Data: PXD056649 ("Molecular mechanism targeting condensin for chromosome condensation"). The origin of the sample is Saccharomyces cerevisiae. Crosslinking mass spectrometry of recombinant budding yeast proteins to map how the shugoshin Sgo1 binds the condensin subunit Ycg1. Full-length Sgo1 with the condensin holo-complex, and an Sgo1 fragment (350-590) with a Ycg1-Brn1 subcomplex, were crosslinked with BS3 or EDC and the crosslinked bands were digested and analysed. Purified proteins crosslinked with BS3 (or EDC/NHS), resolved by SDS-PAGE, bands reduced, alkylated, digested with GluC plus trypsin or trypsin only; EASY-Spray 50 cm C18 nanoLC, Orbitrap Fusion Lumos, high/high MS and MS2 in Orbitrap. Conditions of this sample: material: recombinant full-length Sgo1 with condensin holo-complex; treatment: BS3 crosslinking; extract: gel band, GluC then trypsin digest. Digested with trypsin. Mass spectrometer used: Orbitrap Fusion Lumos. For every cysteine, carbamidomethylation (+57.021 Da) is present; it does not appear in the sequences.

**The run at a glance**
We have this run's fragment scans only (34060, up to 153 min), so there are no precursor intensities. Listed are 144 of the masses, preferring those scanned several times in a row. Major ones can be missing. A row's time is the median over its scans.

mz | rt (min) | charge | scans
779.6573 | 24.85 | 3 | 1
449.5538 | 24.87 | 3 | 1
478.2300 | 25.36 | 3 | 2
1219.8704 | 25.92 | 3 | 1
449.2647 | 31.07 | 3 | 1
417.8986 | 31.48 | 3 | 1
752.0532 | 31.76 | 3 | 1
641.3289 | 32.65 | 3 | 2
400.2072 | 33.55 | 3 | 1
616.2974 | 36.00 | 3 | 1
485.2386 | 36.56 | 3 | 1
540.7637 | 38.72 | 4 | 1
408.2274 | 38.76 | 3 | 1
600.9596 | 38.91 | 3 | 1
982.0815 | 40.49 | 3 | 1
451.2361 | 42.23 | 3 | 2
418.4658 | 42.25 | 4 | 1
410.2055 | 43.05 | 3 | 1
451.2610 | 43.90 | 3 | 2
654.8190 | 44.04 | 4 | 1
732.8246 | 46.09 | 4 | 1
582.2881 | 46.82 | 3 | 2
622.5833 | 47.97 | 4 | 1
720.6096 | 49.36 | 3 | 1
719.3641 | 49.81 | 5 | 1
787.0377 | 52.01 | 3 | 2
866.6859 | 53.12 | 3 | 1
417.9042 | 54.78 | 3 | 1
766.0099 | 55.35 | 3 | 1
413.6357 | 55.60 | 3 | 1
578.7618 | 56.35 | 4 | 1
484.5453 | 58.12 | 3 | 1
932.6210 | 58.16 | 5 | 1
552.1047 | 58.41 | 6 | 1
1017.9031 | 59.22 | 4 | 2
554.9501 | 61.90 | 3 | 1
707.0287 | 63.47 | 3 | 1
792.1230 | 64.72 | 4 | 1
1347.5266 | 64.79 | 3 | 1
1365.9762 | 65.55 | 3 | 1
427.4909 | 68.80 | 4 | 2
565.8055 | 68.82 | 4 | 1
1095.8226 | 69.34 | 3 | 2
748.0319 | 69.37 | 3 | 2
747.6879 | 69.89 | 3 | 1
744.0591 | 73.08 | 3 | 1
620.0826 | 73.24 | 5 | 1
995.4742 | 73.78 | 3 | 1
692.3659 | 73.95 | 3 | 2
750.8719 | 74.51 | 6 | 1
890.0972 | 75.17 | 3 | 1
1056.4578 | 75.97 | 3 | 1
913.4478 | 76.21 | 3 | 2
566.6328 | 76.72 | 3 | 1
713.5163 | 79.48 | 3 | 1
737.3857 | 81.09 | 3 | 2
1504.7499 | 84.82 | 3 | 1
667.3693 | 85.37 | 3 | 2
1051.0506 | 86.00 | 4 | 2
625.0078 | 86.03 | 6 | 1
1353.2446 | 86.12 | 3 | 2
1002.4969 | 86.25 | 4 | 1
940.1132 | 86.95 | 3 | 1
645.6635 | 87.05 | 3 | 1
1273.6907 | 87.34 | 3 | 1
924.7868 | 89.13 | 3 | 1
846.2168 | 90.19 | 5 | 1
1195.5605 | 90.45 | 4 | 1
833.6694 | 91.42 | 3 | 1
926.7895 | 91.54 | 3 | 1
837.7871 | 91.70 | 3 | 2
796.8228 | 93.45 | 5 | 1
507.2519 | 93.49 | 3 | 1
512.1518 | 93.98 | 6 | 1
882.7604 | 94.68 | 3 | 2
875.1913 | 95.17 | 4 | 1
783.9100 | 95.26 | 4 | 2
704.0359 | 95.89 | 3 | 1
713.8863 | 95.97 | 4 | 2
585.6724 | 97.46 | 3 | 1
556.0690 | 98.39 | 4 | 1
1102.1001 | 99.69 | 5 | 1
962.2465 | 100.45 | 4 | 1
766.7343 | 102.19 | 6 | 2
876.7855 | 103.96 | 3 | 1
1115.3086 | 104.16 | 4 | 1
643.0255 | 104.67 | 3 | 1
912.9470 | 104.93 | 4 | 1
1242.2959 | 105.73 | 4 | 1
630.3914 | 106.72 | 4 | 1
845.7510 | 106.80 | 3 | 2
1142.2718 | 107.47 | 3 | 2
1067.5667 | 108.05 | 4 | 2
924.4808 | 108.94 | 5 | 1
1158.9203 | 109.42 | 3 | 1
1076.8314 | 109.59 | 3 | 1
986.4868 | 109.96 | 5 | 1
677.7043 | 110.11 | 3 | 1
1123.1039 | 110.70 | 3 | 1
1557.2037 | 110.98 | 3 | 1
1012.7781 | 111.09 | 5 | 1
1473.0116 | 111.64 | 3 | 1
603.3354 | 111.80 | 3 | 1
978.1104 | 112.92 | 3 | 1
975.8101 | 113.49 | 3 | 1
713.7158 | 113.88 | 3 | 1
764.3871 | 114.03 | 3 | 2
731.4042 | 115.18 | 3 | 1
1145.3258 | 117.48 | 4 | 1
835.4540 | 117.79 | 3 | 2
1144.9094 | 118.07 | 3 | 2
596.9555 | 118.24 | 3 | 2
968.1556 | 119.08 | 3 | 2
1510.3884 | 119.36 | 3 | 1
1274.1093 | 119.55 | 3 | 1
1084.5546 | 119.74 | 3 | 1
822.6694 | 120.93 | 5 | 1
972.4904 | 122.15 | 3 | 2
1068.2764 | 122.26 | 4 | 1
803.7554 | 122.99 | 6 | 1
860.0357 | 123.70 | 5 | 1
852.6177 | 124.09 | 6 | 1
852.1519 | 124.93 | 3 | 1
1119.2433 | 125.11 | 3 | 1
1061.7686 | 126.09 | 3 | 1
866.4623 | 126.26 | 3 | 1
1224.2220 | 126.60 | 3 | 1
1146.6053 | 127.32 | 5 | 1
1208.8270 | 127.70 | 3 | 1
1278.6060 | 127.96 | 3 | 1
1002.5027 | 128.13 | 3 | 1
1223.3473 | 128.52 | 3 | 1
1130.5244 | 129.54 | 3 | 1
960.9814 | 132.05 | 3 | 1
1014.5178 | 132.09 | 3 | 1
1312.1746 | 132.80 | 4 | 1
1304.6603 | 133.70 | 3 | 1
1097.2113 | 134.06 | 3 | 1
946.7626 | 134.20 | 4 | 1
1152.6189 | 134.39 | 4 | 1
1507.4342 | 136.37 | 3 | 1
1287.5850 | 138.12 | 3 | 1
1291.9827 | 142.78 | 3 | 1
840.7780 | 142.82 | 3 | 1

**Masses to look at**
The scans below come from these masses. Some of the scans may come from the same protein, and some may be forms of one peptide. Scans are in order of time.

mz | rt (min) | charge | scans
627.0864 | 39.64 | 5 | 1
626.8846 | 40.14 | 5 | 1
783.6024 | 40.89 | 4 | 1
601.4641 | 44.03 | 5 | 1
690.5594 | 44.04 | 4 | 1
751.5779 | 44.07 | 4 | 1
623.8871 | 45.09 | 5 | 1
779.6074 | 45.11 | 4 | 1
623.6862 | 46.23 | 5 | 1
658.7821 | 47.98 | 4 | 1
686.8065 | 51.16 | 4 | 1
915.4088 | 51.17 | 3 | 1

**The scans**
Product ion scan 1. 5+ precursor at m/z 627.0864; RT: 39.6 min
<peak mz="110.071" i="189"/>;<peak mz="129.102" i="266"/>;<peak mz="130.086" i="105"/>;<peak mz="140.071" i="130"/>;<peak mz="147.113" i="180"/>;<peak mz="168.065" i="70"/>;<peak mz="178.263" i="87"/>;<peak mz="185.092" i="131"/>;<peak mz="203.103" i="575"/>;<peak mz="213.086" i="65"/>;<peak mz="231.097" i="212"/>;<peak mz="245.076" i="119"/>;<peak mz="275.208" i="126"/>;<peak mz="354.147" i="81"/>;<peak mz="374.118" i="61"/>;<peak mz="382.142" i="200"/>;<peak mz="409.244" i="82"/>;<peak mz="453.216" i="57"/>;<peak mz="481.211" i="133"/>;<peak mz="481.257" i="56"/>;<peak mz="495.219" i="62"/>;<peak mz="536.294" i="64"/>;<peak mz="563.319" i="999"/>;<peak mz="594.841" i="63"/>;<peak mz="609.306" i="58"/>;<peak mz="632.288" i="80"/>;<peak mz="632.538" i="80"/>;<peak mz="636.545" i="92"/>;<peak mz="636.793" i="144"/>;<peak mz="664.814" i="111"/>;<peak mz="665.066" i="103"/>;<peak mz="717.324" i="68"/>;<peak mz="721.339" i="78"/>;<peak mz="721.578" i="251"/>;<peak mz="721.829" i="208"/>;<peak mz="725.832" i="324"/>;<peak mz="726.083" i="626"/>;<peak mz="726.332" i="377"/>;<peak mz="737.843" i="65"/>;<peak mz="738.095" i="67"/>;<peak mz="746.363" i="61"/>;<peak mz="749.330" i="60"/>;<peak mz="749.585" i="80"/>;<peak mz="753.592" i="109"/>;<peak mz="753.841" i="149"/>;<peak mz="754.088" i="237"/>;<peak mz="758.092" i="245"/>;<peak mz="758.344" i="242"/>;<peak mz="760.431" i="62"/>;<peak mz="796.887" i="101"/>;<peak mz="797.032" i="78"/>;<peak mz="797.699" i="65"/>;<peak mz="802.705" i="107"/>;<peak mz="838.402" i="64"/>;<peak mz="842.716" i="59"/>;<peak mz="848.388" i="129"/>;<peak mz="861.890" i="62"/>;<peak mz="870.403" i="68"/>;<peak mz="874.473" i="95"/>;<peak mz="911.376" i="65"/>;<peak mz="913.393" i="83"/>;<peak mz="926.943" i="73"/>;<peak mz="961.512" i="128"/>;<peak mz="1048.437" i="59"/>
Sequences that fit:
1. TEDEIHEDTAHLM[Oxidation]TTSNNNSNNKNEKK at M+1, confident
Protein: Shugoshin (SGO1, Q08490)
Fragment ions: {"147.11": "y1", "275.21": "y2", "760.43": "y6", "874.47": "y7", "961.51": "y8", "481.26": "y8^2", "746.36": "y13^2", "796.89": "y14^2", "870.40": "y15^2", "926.94": "y16^2", "802.71": "y21^3", "848.39": "y22^3", "231.10": "b2", "129.10": "y1-H2O", "130.09": "y1-NH3", "737.84": "y13-NH3^2", "838.40": "y15-CH4SO^2", "861.89": "y15-NH3^2", "213.09": "b2-H2O", "203.10": "a2", "374.12": "int EDE", "495.22": "int DEIH", "110.07": "immonium H"}

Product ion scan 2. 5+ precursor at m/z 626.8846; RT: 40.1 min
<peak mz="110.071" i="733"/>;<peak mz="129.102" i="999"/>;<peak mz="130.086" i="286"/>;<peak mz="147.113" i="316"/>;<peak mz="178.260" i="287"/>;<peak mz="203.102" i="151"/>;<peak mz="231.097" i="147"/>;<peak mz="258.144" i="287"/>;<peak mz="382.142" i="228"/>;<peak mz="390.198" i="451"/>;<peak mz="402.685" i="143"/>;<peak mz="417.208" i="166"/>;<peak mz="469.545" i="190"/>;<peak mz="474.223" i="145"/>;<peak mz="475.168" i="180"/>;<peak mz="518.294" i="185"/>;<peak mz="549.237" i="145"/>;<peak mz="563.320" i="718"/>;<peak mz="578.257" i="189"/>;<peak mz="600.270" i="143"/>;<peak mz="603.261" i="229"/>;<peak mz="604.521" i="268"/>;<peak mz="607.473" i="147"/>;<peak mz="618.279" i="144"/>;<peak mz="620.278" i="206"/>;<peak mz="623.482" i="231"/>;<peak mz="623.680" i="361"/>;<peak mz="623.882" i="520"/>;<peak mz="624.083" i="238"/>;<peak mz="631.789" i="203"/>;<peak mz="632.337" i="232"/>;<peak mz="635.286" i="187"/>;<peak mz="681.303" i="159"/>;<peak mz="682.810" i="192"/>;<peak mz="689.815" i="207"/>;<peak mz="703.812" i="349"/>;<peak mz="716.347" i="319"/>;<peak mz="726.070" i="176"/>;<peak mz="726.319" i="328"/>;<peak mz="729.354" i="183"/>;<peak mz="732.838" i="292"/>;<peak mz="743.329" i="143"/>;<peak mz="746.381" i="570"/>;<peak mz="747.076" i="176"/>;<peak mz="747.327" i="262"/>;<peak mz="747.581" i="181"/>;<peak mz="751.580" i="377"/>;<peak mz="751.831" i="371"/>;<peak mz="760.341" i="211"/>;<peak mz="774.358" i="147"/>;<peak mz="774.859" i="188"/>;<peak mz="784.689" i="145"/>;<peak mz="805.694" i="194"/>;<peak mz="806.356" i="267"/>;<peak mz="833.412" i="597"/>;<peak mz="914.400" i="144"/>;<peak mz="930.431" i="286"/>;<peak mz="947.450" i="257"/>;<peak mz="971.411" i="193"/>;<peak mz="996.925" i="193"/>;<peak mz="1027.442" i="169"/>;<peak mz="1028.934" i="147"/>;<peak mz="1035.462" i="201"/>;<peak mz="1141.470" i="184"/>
Sequences that fit:
1. KTEDEIHEDTAHLM[Oxidation]TTSNNNSNNKNEK, confident
Protein: Shugoshin (SGO1, Q08490)
Fragment ions: {"147.11": "y1", "390.20": "y3", "518.29": "y4", "632.34": "y5", "746.38": "y6", "833.41": "y7", "417.21": "y7^2", "947.45": "y8", "631.79": "y11^2", "732.84": "y13^2", "806.36": "y14^2", "805.69": "y21^3", "474.22": "b4", "603.26": "b5", "716.35": "b6", "549.24": "b9^2", "635.29": "b11^2", "703.81": "b12^2", "469.55": "b12^3", "1035.46": "b18^2", "914.40": "b24^3", "129.10": "y1-H2O", "130.09": "y1-NH3", "258.14": "y2-H2O", "729.35": "y6-NH3", "930.43": "y8-NH3", "774.36": "y14-CH4SO^2", "623.48": "p-NH3^5", "203.10": "int TT", "231.10": "int TE", "475.17": "int TEDE", "110.07": "immonium H", "623.68": "p-NH3^5 isotope", "623.88": "p-NH3^5 2nd isotope", "624.08": "p-NH3^5 3rd isotope", "774.86": "y14-CH4SO^2 isotope"}

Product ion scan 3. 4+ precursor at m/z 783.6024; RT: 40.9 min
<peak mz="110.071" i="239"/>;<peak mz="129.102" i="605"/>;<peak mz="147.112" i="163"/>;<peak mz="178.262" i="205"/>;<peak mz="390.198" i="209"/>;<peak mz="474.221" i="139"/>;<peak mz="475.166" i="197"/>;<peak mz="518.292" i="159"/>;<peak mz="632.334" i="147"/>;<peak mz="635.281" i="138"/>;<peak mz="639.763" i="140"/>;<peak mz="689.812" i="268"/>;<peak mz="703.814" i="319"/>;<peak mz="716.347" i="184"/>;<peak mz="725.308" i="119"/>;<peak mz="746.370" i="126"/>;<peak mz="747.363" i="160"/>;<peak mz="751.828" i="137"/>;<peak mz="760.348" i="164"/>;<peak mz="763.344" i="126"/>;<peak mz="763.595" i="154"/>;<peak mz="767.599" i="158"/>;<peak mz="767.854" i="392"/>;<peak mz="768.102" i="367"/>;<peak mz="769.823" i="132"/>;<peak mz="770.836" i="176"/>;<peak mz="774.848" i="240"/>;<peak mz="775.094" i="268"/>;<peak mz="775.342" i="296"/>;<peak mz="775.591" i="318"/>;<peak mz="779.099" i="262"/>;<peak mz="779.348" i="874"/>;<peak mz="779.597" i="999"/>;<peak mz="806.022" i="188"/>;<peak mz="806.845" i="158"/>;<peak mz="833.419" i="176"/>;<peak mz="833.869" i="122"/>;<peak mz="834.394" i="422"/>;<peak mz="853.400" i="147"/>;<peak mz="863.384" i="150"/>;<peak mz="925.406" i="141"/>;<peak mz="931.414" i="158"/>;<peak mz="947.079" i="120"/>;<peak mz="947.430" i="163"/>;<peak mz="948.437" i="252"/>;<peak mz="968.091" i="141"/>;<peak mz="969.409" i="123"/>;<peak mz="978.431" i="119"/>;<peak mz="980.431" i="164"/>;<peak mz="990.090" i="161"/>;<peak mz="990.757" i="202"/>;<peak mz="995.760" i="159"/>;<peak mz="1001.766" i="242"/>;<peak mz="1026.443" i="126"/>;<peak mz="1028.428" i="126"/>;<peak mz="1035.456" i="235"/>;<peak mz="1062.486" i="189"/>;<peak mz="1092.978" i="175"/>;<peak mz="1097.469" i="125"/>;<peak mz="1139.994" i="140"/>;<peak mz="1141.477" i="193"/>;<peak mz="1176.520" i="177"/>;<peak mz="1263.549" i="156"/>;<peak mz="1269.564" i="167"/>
Compared with scan 2, this peptide measures about 0.99 Da heavier. Recurring here: scan 2's b6, b11^2, b12^2, b18^2, y1, y3, y4 and y5. Shifted by that mass, divided by the ion's charge: scan 2's y6 to 747.36, y7 to 834.39, y8 to 948.44, y14^2 to 806.85, y21^3 to 806.02.
Sequences that fit:
1. KTEDEIHEDTAHLM[Oxidation]TTSNNNSN[Deamidated]NKNEK, likely
2. KTEDEIHEDTAHLM[Oxidation]TTSNNNSNN[Deamidated]KNEK, unlikely
3. KTEDEIHEDTAHLM[Oxidation]TTSNNN[Deamidated]SNNKNEK, unlikely
Protein: Shugoshin (SGO1, Q08490)
Fragment ions (best match): {"147.11": "y1", "390.20": "y3", "518.29": "y4", "632.33": "y5", "747.36": "y6", "834.39": "y7", "948.44": "y8", "1062.49": "y9", "1176.52": "y10", "1263.55": "y11", "806.85": "y14^2", "863.38": "y15^2", "1139.99": "y20^2", "806.02": "y21^3", "968.09": "y25^3", "1001.77": "y26^3", "474.22": "b4", "716.35": "b6", "853.40": "b7", "1097.47": "b9", "1269.56": "b11", "635.28": "b11^2", "703.81": "b12^2", "760.35": "b13^2", "833.87": "b14^2", "978.43": "b17^2", "1035.46": "b18^2", "995.76": "b26^3", "129.10": "y1-H2O", "931.41": "y8-NH3", "774.85": "y14-CH4SO^2", "1026.44": "b18-H2O^2", "767.60": "p-CH4SO^4", "779.10": "p-H2O^4", "779.35": "p-NH3^4", "475.17": "int TEDE", "110.07": "immonium H", "767.85": "p-CH4SO^4 isotope", "768.10": "p-CH4SO^4 2nd isotope", "779.60": "p-NH3^4 isotope"}

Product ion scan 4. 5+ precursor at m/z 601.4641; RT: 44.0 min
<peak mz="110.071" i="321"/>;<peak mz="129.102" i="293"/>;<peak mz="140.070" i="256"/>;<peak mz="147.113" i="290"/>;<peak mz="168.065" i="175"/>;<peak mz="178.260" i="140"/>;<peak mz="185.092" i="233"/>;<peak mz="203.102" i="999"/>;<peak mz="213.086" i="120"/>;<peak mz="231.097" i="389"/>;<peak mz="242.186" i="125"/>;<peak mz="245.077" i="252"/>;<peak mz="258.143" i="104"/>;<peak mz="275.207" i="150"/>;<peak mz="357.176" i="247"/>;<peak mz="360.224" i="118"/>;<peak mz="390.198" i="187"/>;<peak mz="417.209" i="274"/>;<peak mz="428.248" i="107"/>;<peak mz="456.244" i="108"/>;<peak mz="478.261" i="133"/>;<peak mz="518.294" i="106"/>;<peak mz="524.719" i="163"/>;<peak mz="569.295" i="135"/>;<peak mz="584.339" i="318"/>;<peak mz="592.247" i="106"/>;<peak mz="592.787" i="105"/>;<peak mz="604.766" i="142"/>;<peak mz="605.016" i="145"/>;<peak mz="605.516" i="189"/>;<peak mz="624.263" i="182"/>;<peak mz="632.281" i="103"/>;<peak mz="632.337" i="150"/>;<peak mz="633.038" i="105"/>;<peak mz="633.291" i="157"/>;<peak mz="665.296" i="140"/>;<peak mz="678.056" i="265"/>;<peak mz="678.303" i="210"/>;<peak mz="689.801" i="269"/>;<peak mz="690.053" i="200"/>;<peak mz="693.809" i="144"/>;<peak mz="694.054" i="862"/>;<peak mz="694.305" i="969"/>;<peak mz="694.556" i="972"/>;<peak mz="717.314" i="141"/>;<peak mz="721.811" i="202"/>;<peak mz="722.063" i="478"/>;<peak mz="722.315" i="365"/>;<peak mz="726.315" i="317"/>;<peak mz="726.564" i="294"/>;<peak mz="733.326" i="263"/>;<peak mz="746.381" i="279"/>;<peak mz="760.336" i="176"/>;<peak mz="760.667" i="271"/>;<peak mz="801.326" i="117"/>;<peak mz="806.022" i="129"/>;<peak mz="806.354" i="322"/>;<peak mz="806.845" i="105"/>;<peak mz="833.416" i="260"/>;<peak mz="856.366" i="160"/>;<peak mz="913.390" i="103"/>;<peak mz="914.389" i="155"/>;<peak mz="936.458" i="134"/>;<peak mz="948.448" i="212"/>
Against scan 2, this peptide measures about 127.10 Da lighter. Shared peaks include that scan's y1, y3, y4, y5, y6, y7 and y7^2.
Sequences that fit:
1. TEDEIHEDTAHLM[Oxidation]TTSNNN[Deamidated]SNNKNEK, likely
2. TEDEIHEDTAHLM[Oxidation]TTSN[Deamidated]NNSNNKNEK, unlikely
3. TEDEIHEDTAHLM[Oxidation]TTSNN[Deamidated]NSNNKNEK, unlikely
Protein: Shugoshin (SGO1, Q08490)
Fragment ions (best match): {"147.11": "y1", "390.20": "y3", "518.29": "y4", "632.34": "y5", "746.38": "y6", "833.42": "y7", "417.21": "y7^2", "948.45": "y8", "632.28": "y11^2", "733.33": "y13^2", "806.85": "y14^2", "717.31": "y19^3", "760.34": "y20^3", "806.02": "y21^3", "231.10": "b2", "914.39": "b16^2", "129.10": "y1-H2O", "258.14": "y2-H2O", "213.09": "b2-H2O", "203.10": "a2", "110.07": "immonium H", "760.67": "y20^3 isotope", "806.35": "y21^3 isotope"}

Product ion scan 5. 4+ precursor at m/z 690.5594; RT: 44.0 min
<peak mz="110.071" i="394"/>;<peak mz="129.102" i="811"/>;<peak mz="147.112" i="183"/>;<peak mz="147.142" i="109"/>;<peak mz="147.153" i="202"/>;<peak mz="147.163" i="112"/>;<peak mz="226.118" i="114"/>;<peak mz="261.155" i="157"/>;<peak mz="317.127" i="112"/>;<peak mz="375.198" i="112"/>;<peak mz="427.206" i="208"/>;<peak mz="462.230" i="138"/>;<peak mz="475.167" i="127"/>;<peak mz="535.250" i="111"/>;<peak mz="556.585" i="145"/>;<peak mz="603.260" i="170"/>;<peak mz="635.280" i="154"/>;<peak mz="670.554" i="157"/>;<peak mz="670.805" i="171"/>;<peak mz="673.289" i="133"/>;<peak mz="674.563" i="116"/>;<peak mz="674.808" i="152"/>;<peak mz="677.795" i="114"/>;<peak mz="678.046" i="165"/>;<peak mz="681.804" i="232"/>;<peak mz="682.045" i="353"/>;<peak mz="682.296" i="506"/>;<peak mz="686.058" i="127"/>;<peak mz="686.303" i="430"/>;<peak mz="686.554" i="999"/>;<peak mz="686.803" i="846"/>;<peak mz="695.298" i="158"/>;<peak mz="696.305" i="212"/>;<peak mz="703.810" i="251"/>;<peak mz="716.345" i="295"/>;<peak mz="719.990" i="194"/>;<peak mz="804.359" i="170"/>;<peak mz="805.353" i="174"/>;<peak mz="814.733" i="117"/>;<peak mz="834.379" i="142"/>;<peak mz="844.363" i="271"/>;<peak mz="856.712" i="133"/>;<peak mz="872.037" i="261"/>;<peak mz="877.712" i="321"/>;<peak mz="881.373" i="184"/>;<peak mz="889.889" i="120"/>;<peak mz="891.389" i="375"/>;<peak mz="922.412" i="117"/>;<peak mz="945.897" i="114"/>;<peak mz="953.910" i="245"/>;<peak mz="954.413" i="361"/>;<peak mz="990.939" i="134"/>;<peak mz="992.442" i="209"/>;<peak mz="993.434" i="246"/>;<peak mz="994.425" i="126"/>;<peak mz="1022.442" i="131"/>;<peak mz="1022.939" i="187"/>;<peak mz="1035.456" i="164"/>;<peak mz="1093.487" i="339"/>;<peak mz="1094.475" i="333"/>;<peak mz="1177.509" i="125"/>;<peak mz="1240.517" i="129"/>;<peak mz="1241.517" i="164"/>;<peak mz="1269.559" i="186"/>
Against scan 2, this peptide measures about 371.18 Da lighter. Recurring here: that scan's b5, b6, b11^2, b12^2, b18^2 and y1. Shifted by that mass: scan 2's y5 to 261.16 (y2 here), y6 to 375.20 (y3 here), y7 to 462.23 (y4 here).
Sequences that fit:
1. KTEDEIHEDTAHLM[Oxidation]TTSNNNSNNK, confident
Protein: Shugoshin (SGO1, Q08490)
Fragment ions: {"147.11": "y1", "261.16": "y2", "375.20": "y3", "462.23": "y4", "804.36": "y7", "891.39": "y8", "992.44": "y9", "1093.49": "y10", "1240.52": "y11", "953.91": "y17^2", "1022.44": "y18^2", "877.71": "y23^3", "603.26": "b5", "716.35": "b6", "427.21": "b7^2", "1269.56": "b11", "635.28": "b11^2", "703.81": "b12^2", "1035.46": "b18^2", "129.10": "y1-H2O", "673.29": "y6-NH3", "695.30": "b12-NH3^2", "1241.52": "b22-NH3^2", "674.56": "p-CH4SO^4", "686.06": "p-H2O^4", "686.30": "p-NH3^4", "475.17": "int TEDE", "110.07": "immonium H", "674.81": "p-CH4SO^4 isotope", "686.55": "p-NH3^4 isotope", "686.80": "p-NH3^4 2nd isotope", "954.41": "y17^2 isotope", "1022.94": "y18^2 isotope"}

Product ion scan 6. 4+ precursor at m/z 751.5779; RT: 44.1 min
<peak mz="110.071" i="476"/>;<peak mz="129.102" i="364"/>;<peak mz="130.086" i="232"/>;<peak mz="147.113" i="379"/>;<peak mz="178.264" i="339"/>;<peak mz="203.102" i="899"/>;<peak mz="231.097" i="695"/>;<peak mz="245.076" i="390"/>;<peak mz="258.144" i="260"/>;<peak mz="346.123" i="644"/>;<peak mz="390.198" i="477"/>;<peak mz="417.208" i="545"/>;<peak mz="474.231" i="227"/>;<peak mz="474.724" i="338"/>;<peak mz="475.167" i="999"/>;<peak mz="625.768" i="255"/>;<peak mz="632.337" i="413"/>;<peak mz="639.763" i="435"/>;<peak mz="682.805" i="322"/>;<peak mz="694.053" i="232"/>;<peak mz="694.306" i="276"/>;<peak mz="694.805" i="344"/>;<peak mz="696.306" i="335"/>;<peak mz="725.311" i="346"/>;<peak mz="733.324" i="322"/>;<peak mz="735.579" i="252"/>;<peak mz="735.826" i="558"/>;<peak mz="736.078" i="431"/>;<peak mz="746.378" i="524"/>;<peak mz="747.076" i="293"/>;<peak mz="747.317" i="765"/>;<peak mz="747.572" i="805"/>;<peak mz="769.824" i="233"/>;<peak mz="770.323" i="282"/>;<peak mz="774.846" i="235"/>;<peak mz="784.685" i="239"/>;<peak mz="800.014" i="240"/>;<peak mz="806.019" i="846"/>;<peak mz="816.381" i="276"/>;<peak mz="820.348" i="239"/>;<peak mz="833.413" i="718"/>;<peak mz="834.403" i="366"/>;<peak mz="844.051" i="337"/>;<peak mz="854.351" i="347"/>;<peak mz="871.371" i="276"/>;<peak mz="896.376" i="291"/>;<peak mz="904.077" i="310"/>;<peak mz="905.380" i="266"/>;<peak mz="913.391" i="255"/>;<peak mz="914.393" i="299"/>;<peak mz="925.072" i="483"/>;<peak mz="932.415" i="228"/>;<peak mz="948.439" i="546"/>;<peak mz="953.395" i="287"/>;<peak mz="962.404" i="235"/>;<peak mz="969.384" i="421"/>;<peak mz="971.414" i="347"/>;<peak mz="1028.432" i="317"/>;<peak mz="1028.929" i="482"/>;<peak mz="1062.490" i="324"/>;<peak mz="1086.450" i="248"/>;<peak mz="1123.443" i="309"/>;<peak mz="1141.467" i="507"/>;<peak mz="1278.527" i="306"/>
Against scan 2, the neutral mass is about 127.10 Da lighter. Shared peaks include that scan's y1, y3, y5, y6, y7 and y7^2.
Sequences that fit:
1. TEDEIHEDTAHLM[Oxidation]TTSNNN[Deamidated]SNNKNEK, likely
2. TEDEIHEDTAHLM[Oxidation]TTSNNNSN[Deamidated]NKNEK, unlikely
3. TEDEIHEDTAHLM[Oxidation]TTSNN[Deamidated]NSNNKNEK, unlikely
Protein: Shugoshin (SGO1, Q08490)
Fragment ions (best match): {"147.11": "y1", "390.20": "y3", "632.34": "y5", "746.38": "y6", "833.41": "y7", "417.21": "y7^2", "948.44": "y8", "474.72": "y8^2", "1062.49": "y9", "682.81": "y12^2", "733.32": "y13^2", "806.02": "y21^3", "925.07": "y24^3", "694.05": "y24^4", "231.10": "b2", "346.12": "b3", "475.17": "b4", "725.31": "b6", "854.35": "b7", "969.38": "b8", "1141.47": "b10", "1278.53": "b11", "639.76": "b11^2", "696.31": "b12^2", "769.82": "b13^2", "820.35": "b14^2", "914.39": "b16^2", "971.41": "b17^2", "1028.43": "b18^2", "129.10": "y1-H2O", "130.09": "y1-NH3", "258.14": "y2-H2O", "816.38": "y7-NH3", "1123.44": "b10-H2O", "905.38": "b16-H2O^2", "962.40": "b17-H2O^2", "203.10": "a2", "735.58": "p-CH4SO^4", "747.08": "p-H2O^4", "747.32": "p-NH3^4", "245.08": "int ED", "110.07": "immonium H", "694.31": "y24^4 isotope", "735.83": "p-CH4SO^4 isotope", "736.08": "p-CH4SO^4 2nd isotope", "747.57": "p-NH3^4 isotope", "770.32": "b13^2 isotope", "1028.93": "b18^2 isotope"}

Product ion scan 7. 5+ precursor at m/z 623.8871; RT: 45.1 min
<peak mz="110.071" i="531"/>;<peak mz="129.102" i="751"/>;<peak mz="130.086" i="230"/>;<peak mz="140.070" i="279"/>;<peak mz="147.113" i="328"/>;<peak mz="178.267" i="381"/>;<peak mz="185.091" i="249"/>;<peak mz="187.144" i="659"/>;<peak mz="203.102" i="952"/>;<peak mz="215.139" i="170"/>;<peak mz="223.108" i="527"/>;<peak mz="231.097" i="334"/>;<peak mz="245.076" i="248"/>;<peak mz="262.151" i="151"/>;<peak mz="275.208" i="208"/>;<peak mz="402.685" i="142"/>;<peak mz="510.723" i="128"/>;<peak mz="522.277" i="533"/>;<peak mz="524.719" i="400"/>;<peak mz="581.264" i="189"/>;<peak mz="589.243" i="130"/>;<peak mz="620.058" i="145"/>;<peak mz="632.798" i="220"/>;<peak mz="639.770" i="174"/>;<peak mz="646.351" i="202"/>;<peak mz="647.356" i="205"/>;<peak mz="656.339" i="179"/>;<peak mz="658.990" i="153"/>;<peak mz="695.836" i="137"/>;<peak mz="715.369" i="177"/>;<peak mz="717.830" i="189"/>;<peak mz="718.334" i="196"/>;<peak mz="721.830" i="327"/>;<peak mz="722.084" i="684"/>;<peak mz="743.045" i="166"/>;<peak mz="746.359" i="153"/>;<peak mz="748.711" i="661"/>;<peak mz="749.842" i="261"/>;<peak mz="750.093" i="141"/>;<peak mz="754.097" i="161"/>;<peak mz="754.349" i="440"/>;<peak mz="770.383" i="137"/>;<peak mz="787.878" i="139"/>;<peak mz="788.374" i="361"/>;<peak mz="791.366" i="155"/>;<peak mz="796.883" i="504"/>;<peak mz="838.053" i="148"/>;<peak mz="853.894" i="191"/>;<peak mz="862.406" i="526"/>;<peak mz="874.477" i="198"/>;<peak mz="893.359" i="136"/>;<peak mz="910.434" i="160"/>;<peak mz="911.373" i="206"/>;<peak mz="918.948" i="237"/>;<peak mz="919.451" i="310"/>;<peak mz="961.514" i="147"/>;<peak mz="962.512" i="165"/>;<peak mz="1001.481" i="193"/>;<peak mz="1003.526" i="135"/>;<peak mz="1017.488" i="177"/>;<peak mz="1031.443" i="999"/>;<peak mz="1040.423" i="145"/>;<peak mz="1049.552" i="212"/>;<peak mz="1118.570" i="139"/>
Sequences that fit:
1. TEDEIHEDTAHLMTTSNNNSNNKNEKK at M+1, probable
Protein: Shugoshin (SGO1, Q08490)
Fragment ions: {"147.11": "y1", "275.21": "y2", "874.48": "y7", "961.51": "y8", "695.84": "y12^2", "746.36": "y13^2", "796.88": "y14^2", "862.41": "y15^2", "918.95": "y16^2", "754.35": "y20^3", "231.10": "b2", "639.77": "b11^2", "129.10": "y1-H2O", "130.09": "y1-NH3", "787.88": "y14-H2O^2", "788.37": "y14-NH3^2", "853.89": "y15-NH3^2", "910.43": "y16-NH3^2", "203.10": "a2", "110.07": "immonium H", "919.45": "y16^2 isotope", "962.51": "y8 isotope"}

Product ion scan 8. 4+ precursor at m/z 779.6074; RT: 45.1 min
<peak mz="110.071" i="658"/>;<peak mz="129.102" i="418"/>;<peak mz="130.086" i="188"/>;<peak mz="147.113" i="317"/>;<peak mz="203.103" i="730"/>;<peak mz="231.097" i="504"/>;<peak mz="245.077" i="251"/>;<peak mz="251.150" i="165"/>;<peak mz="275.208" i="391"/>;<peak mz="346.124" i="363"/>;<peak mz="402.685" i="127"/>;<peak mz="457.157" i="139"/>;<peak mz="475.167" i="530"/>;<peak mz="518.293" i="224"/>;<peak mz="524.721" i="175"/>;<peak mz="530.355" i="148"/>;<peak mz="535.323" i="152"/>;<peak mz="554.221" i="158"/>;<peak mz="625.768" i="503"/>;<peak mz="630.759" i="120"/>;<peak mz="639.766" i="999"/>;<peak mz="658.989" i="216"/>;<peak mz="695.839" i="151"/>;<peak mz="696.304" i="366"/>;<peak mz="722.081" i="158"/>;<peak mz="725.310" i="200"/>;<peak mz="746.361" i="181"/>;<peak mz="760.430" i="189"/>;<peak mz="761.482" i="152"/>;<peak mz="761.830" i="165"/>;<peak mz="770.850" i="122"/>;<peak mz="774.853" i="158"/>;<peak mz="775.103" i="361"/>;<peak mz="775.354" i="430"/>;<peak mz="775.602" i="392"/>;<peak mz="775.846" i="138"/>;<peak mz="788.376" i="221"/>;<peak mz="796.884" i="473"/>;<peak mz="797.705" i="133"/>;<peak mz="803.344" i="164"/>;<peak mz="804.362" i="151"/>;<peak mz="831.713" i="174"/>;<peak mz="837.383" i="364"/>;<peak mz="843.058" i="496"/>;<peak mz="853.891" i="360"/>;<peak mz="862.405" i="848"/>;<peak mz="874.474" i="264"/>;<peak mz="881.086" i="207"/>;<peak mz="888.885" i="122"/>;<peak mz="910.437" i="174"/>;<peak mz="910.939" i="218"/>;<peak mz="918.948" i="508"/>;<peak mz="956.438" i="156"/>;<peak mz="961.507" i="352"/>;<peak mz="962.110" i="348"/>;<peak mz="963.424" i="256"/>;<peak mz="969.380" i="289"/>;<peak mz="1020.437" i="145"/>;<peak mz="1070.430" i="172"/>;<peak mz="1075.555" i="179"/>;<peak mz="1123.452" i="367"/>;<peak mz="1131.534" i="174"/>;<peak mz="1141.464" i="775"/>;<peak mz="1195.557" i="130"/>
Sequences that fit:
1. TEDEIHEDTAHLMTTSNNNSNNKNEKK at M+1, confident
Protein: Shugoshin (SGO1, Q08490)
Fragment ions: {"147.11": "y1", "275.21": "y2", "518.29": "y4", "760.43": "y6", "874.47": "y7", "961.51": "y8", "1075.56": "y9", "695.84": "y12^2", "746.36": "y13^2", "796.88": "y14^2", "862.41": "y15^2", "918.95": "y16^2", "1195.56": "y21^2", "843.06": "y22^3", "962.11": "y25^3", "231.10": "b2", "346.12": "b3", "475.17": "b4", "725.31": "b6", "969.38": "b8", "1070.43": "b9", "1141.46": "b10", "639.77": "b11^2", "696.30": "b12^2", "761.83": "b13^2", "1020.44": "b18^2", "129.10": "y1-H2O", "130.09": "y1-NH3", "788.38": "y14-NH3^2", "853.89": "y15-NH3^2", "910.44": "y16-NH3^2", "457.16": "b4-H2O", "1123.45": "b10-H2O", "630.76": "b11-H2O^2", "803.34": "b14-H2O^2", "203.10": "a2", "774.85": "p-H2O^4", "775.10": "p-NH3^4", "245.08": "int ED", "251.15": "int IH", "110.07": "immonium H", "775.35": "p-NH3^4 isotope", "775.60": "p-NH3^4 2nd isotope", "775.85": "p-NH3^4 3rd isotope", "910.94": "y16-NH3^2 isotope"}

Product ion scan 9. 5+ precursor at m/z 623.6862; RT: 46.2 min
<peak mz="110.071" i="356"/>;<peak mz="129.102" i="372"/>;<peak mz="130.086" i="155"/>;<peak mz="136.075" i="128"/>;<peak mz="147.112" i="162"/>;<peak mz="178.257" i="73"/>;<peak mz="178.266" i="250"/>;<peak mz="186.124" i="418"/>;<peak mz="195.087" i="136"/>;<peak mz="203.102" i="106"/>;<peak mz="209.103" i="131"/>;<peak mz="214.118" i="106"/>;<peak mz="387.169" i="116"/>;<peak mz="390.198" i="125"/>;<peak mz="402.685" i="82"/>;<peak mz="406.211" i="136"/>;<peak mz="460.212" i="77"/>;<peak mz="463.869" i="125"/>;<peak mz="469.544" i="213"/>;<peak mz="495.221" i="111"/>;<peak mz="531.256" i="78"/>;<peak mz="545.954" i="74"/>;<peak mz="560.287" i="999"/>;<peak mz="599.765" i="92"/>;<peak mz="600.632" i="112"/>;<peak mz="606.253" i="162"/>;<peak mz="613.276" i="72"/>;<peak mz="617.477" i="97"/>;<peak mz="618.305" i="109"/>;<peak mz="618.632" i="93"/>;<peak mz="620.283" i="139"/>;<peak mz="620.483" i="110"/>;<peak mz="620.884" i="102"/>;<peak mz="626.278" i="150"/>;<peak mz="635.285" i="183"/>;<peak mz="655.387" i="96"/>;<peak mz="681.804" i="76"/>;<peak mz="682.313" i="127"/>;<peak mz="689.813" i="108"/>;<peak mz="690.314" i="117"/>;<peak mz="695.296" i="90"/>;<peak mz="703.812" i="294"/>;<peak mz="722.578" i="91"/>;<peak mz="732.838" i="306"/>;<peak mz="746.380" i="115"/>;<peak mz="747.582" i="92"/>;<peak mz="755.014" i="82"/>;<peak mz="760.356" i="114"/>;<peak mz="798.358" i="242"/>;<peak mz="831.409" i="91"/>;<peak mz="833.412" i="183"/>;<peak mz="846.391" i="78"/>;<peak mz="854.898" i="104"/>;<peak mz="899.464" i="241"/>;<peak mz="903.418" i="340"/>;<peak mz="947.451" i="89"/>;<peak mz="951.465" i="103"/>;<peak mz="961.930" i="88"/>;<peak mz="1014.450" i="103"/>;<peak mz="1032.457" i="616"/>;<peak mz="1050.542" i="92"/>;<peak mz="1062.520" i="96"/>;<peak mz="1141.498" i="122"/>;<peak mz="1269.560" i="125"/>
Against scan 2, the neutral mass is about 15.99 Da lighter. Shared peaks include scan 2's b12^2, b12^3, y1, y3, y6, y7, y8 and y13^2. Moved by the same mass, divided by the ion's charge: scan 2's y14^2 to 798.36.
Sequences that fit:
1. KTEDEIHEDTAHLMTTSNNNSNNKNEK, probable
Protein: Shugoshin (SGO1, Q08490)
Fragment ions: {"147.11": "y1", "390.20": "y3", "746.38": "y6", "833.41": "y7", "947.45": "y8", "531.26": "y9^2", "682.31": "y12^2", "732.84": "y13^2", "798.36": "y14^2", "854.90": "y15^2", "599.77": "b10^2", "1269.56": "b11", "635.29": "b11^2", "703.81": "b12^2", "469.54": "b12^3", "760.36": "b13^2", "1141.50": "b20^2", "129.10": "y1-H2O", "130.09": "y1-NH3", "846.39": "y15-NH3^2", "626.28": "b11-H2O^2", "695.30": "b12-NH3^2", "961.93": "b17-NH3^2", "620.28": "p-NH3^5", "495.22": "int DEIH", "110.07": "immonium H", "620.48": "p-NH3^5 isotope"}

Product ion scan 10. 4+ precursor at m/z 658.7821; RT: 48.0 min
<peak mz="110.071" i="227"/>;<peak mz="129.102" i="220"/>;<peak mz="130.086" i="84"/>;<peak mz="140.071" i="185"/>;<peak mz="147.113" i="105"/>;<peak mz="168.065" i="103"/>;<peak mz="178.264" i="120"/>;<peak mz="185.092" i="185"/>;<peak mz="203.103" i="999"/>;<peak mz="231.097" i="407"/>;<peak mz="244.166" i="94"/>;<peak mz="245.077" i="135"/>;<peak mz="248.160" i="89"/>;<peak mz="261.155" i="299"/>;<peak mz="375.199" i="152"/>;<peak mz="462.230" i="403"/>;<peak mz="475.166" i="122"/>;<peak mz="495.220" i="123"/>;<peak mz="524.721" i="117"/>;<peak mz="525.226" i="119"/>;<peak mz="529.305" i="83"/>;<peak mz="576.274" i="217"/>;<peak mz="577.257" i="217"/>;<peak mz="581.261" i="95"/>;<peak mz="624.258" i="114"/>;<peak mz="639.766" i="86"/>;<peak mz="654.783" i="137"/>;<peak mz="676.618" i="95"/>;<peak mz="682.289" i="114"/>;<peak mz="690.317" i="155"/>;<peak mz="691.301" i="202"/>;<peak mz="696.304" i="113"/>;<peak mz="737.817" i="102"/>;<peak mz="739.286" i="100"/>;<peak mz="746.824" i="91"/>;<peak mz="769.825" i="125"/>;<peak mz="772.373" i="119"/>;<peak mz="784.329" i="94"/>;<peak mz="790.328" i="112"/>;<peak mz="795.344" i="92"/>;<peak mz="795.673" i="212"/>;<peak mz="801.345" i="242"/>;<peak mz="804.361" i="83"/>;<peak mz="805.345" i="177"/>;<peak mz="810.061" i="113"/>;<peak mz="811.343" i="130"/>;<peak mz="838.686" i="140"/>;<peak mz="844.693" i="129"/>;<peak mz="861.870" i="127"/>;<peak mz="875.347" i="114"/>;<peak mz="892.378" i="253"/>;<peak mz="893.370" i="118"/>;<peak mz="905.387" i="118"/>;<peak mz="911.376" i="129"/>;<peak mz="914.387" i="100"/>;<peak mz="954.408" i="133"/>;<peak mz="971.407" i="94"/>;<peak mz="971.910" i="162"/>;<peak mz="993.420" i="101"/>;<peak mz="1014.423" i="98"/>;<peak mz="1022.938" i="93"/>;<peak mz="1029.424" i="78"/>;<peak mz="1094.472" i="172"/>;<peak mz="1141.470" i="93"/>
Against scan 5, this peptide measures about 127.11 Da lighter. Shared peaks include scan 5's y1, y2, y3 and y4.
Sequences that fit:
1. TEDEIHEDTAHLM[Oxidation]TTSNNN[Deamidated]SNNK, possible
2. TEDEIHEDTAHLM[Oxidation]TTSNN[Deamidated]NSNNK, unlikely
3. TEDEIHEDTAHLM[Oxidation]TTSN[Deamidated]NNSNNK, unlikely
Protein: Shugoshin (SGO1, Q08490)
Fragment ions (best match): {"147.11": "y1", "261.16": "y2", "375.20": "y3", "462.23": "y4", "577.26": "y5", "691.30": "y6", "805.35": "y7", "892.38": "y8", "993.42": "y9", "1094.47": "y10", "954.41": "y17^2", "1022.94": "y18^2", "682.29": "y18^3", "801.35": "y21^3", "231.10": "b2", "475.17": "b4", "1141.47": "b10", "639.77": "b11^2", "696.30": "b12^2", "769.83": "b13^2", "914.39": "b16^2", "971.41": "b17^2", "129.10": "y1-H2O", "130.09": "y1-NH3", "875.35": "y8-NH3", "737.82": "y13-NH3^2", "1014.42": "y18-NH3^2", "811.34": "b14-H2O^2", "861.87": "b15-H2O^2", "905.39": "b16-H2O^2", "203.10": "a2", "245.08": "int ED", "495.22": "int DEIH", "110.07": "immonium H", "971.91": "b17^2 isotope"}

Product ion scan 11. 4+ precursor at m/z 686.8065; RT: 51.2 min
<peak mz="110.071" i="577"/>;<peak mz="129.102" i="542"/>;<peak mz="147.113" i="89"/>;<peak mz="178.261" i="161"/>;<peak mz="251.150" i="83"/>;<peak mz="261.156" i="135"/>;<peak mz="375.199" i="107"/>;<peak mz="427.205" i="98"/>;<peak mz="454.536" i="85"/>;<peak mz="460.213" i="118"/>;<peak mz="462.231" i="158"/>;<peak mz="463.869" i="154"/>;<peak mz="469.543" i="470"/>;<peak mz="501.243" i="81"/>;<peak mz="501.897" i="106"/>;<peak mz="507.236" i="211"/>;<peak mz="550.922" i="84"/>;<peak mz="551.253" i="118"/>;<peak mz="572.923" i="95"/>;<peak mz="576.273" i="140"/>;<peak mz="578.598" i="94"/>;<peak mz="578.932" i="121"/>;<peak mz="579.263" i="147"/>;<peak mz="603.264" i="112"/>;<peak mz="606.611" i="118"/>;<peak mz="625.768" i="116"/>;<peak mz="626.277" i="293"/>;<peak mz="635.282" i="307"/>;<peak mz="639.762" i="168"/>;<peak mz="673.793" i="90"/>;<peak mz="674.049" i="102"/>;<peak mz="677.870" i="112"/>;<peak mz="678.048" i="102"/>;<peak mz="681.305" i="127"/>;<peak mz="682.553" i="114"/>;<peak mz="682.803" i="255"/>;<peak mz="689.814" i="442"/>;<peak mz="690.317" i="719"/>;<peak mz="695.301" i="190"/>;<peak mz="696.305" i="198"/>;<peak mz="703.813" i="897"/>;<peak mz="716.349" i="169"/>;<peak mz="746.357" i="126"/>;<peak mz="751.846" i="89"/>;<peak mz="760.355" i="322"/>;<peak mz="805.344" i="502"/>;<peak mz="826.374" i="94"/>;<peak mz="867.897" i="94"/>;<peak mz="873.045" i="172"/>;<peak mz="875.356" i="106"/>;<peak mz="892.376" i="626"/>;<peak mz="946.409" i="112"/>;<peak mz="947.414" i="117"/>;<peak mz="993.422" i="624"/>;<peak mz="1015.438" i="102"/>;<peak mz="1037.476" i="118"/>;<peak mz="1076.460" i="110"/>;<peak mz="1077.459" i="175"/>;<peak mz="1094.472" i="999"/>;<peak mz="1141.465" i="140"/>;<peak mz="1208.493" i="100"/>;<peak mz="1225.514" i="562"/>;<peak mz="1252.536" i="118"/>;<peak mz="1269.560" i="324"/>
Relative to scan 5, the neutral mass is about 15.01 Da lighter. Shared peaks include scan 5's b7^2, b11, b11^2, b12^2, y1, y2, y3 and y4. Moved by the same mass, divided by the ion's charge: that scan's y11 to 1225.51, y17^2 to 946.41.
Sequences that fit:
1. KTEDEIHEDTAHLMTTSN[Deamidated]NNSNNK, probable
2. KTEDEIHEDTAHLMTTSNN[Deamidated]NSNNK, unlikely
Protein: Shugoshin (SGO1, Q08490)
Fragment ions (best match): {"147.11": "y1", "261.16": "y2", "375.20": "y3", "462.23": "y4", "576.27": "y5", "690.32": "y6", "805.34": "y7", "892.38": "y8", "993.42": "y9", "1094.47": "y10", "1225.51": "y11", "946.41": "y17^2", "603.26": "b5", "716.35": "b6", "427.21": "b7^2", "1269.56": "b11", "635.28": "b11^2", "703.81": "b12^2", "469.54": "b12^3", "760.36": "b13^2", "507.24": "b13^3", "550.92": "b14^3", "129.10": "y1-H2O", "875.36": "y8-NH3", "1076.46": "y10-H2O", "1208.49": "y11-NH3", "1252.54": "b11-NH3", "626.28": "b11-H2O^2", "695.30": "b12-NH3^2", "751.85": "b13-NH3^2", "682.55": "p-NH3^4", "251.15": "int IH", "110.07": "immonium H", "551.25": "b14^3 isotope", "682.80": "p-NH3^4 isotope"}

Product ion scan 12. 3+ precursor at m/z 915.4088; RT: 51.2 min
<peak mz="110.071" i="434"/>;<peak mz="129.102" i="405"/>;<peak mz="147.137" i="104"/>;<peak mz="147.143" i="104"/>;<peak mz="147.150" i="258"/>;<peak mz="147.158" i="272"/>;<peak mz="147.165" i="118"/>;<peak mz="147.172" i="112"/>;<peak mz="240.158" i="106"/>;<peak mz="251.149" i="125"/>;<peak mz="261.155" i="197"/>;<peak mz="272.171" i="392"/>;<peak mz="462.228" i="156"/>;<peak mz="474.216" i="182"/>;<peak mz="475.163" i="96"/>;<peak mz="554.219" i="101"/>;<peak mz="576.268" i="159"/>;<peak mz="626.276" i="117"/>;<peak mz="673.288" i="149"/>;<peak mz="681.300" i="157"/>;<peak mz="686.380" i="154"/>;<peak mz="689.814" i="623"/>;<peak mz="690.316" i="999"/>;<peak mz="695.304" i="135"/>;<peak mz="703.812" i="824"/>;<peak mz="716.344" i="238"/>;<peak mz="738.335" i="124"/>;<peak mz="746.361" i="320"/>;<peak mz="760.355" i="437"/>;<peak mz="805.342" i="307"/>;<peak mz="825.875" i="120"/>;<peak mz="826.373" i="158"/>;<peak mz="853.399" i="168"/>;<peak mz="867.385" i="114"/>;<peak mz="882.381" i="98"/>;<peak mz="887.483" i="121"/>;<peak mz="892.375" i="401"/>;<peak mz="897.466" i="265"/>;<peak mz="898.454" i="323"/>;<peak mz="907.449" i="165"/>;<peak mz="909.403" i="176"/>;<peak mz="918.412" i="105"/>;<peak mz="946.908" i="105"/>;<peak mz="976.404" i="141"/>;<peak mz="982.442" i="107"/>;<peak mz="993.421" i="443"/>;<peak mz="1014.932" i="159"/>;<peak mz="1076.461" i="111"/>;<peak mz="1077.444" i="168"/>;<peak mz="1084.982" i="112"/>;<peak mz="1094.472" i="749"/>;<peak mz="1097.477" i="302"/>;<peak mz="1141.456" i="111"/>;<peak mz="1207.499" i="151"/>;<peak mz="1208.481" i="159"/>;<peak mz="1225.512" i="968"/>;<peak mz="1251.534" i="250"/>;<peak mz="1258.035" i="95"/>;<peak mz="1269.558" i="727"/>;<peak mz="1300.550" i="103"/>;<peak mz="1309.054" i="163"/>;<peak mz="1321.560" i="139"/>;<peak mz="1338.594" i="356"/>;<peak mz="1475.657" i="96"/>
The same neutral mass as scan 11, in a different charge state and at about the same time. Recurring here: scan 11's y4, y5, y6, y7, y8, y9, y10 and y11.
Sequences that fit:
1. KTEDEIHEDTAHLMTTSN[Deamidated]NNSNNK, confident
Protein: Shugoshin (SGO1, Q08490)
Fragment ions: {"261.16": "y2", "462.23": "y4", "576.27": "y5", "690.32": "y6", "805.34": "y7", "892.38": "y8", "993.42": "y9", "1094.47": "y10", "1225.51": "y11", "1338.59": "y12", "1475.66": "y13", "738.34": "y13^2", "1014.93": "y18^2", "1258.04": "y22^2", "474.22": "b4", "716.34": "b6", "853.40": "b7", "982.44": "b8", "1097.48": "b9", "1269.56": "b11", "703.81": "b12^2", "760.36": "b13^2", "825.88": "b14^2", "1084.98": "b19^2", "129.10": "y1-H2O", "673.29": "y6-NH3", "976.40": "y9-NH3", "1076.46": "y10-H2O", "1077.44": "y10-NH3", "1207.50": "y11-H2O", "1208.48": "y11-NH3", "1321.56": "y12-NH3", "1251.53": "b11-H2O", "626.28": "b11-H2O^2", "695.30": "b12-NH3^2", "867.39": "b15-H2O^2", "918.41": "b16-NH3^2", "909.40": "p-H2O^3", "251.15": "int IH", "475.16": "int TEDE", "110.07": "immonium H", "826.37": "b14^2 isotope"}

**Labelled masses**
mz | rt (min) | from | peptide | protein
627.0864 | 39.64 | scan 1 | TEDEIHEDTAHLM[Oxidation]TTSNNNSNNKNEKK at M+1 | SGO1
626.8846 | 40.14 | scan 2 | KTEDEIHEDTAHLM[Oxidation]TTSNNNSNNKNEK | SGO1
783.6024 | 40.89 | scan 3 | KTEDEIHEDTAHLM[Oxidation]TTSNNNSN[Deamidated]NKNEK (site uncertain) | SGO1
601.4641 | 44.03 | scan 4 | TEDEIHEDTAHLM[Oxidation]TTSNNN[Deamidated]SNNKNEK (site uncertain) | SGO1
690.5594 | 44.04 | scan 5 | KTEDEIHEDTAHLM[Oxidation]TTSNNNSNNK | SGO1
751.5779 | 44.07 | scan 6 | TEDEIHEDTAHLM[Oxidation]TTSNNN[Deamidated]SNNKNEK (site uncertain) | SGO1
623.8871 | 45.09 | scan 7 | TEDEIHEDTAHLMTTSNNNSNNKNEKK at M+1 | SGO1
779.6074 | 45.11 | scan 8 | TEDEIHEDTAHLMTTSNNNSNNKNEKK at M+1 | SGO1
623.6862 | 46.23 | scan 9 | KTEDEIHEDTAHLMTTSNNNSNNKNEK | SGO1
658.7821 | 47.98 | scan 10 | TEDEIHEDTAHLM[Oxidation]TTSNNN[Deamidated]SNNK (site uncertain) | SGO1
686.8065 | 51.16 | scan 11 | KTEDEIHEDTAHLMTTSN[Deamidated]NNSNNK (site uncertain) | SGO1
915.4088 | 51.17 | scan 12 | KTEDEIHEDTAHLMTTSN[Deamidated]NNSNNK | SGO1

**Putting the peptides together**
- Scans 1, 2, 3, 4, 5, 6, 7, 8, 9, 10, 11 and 12: 5 peptides of Shugoshin (SGO1, Q08490). These scans cover residues 449-476 of its 590 residues.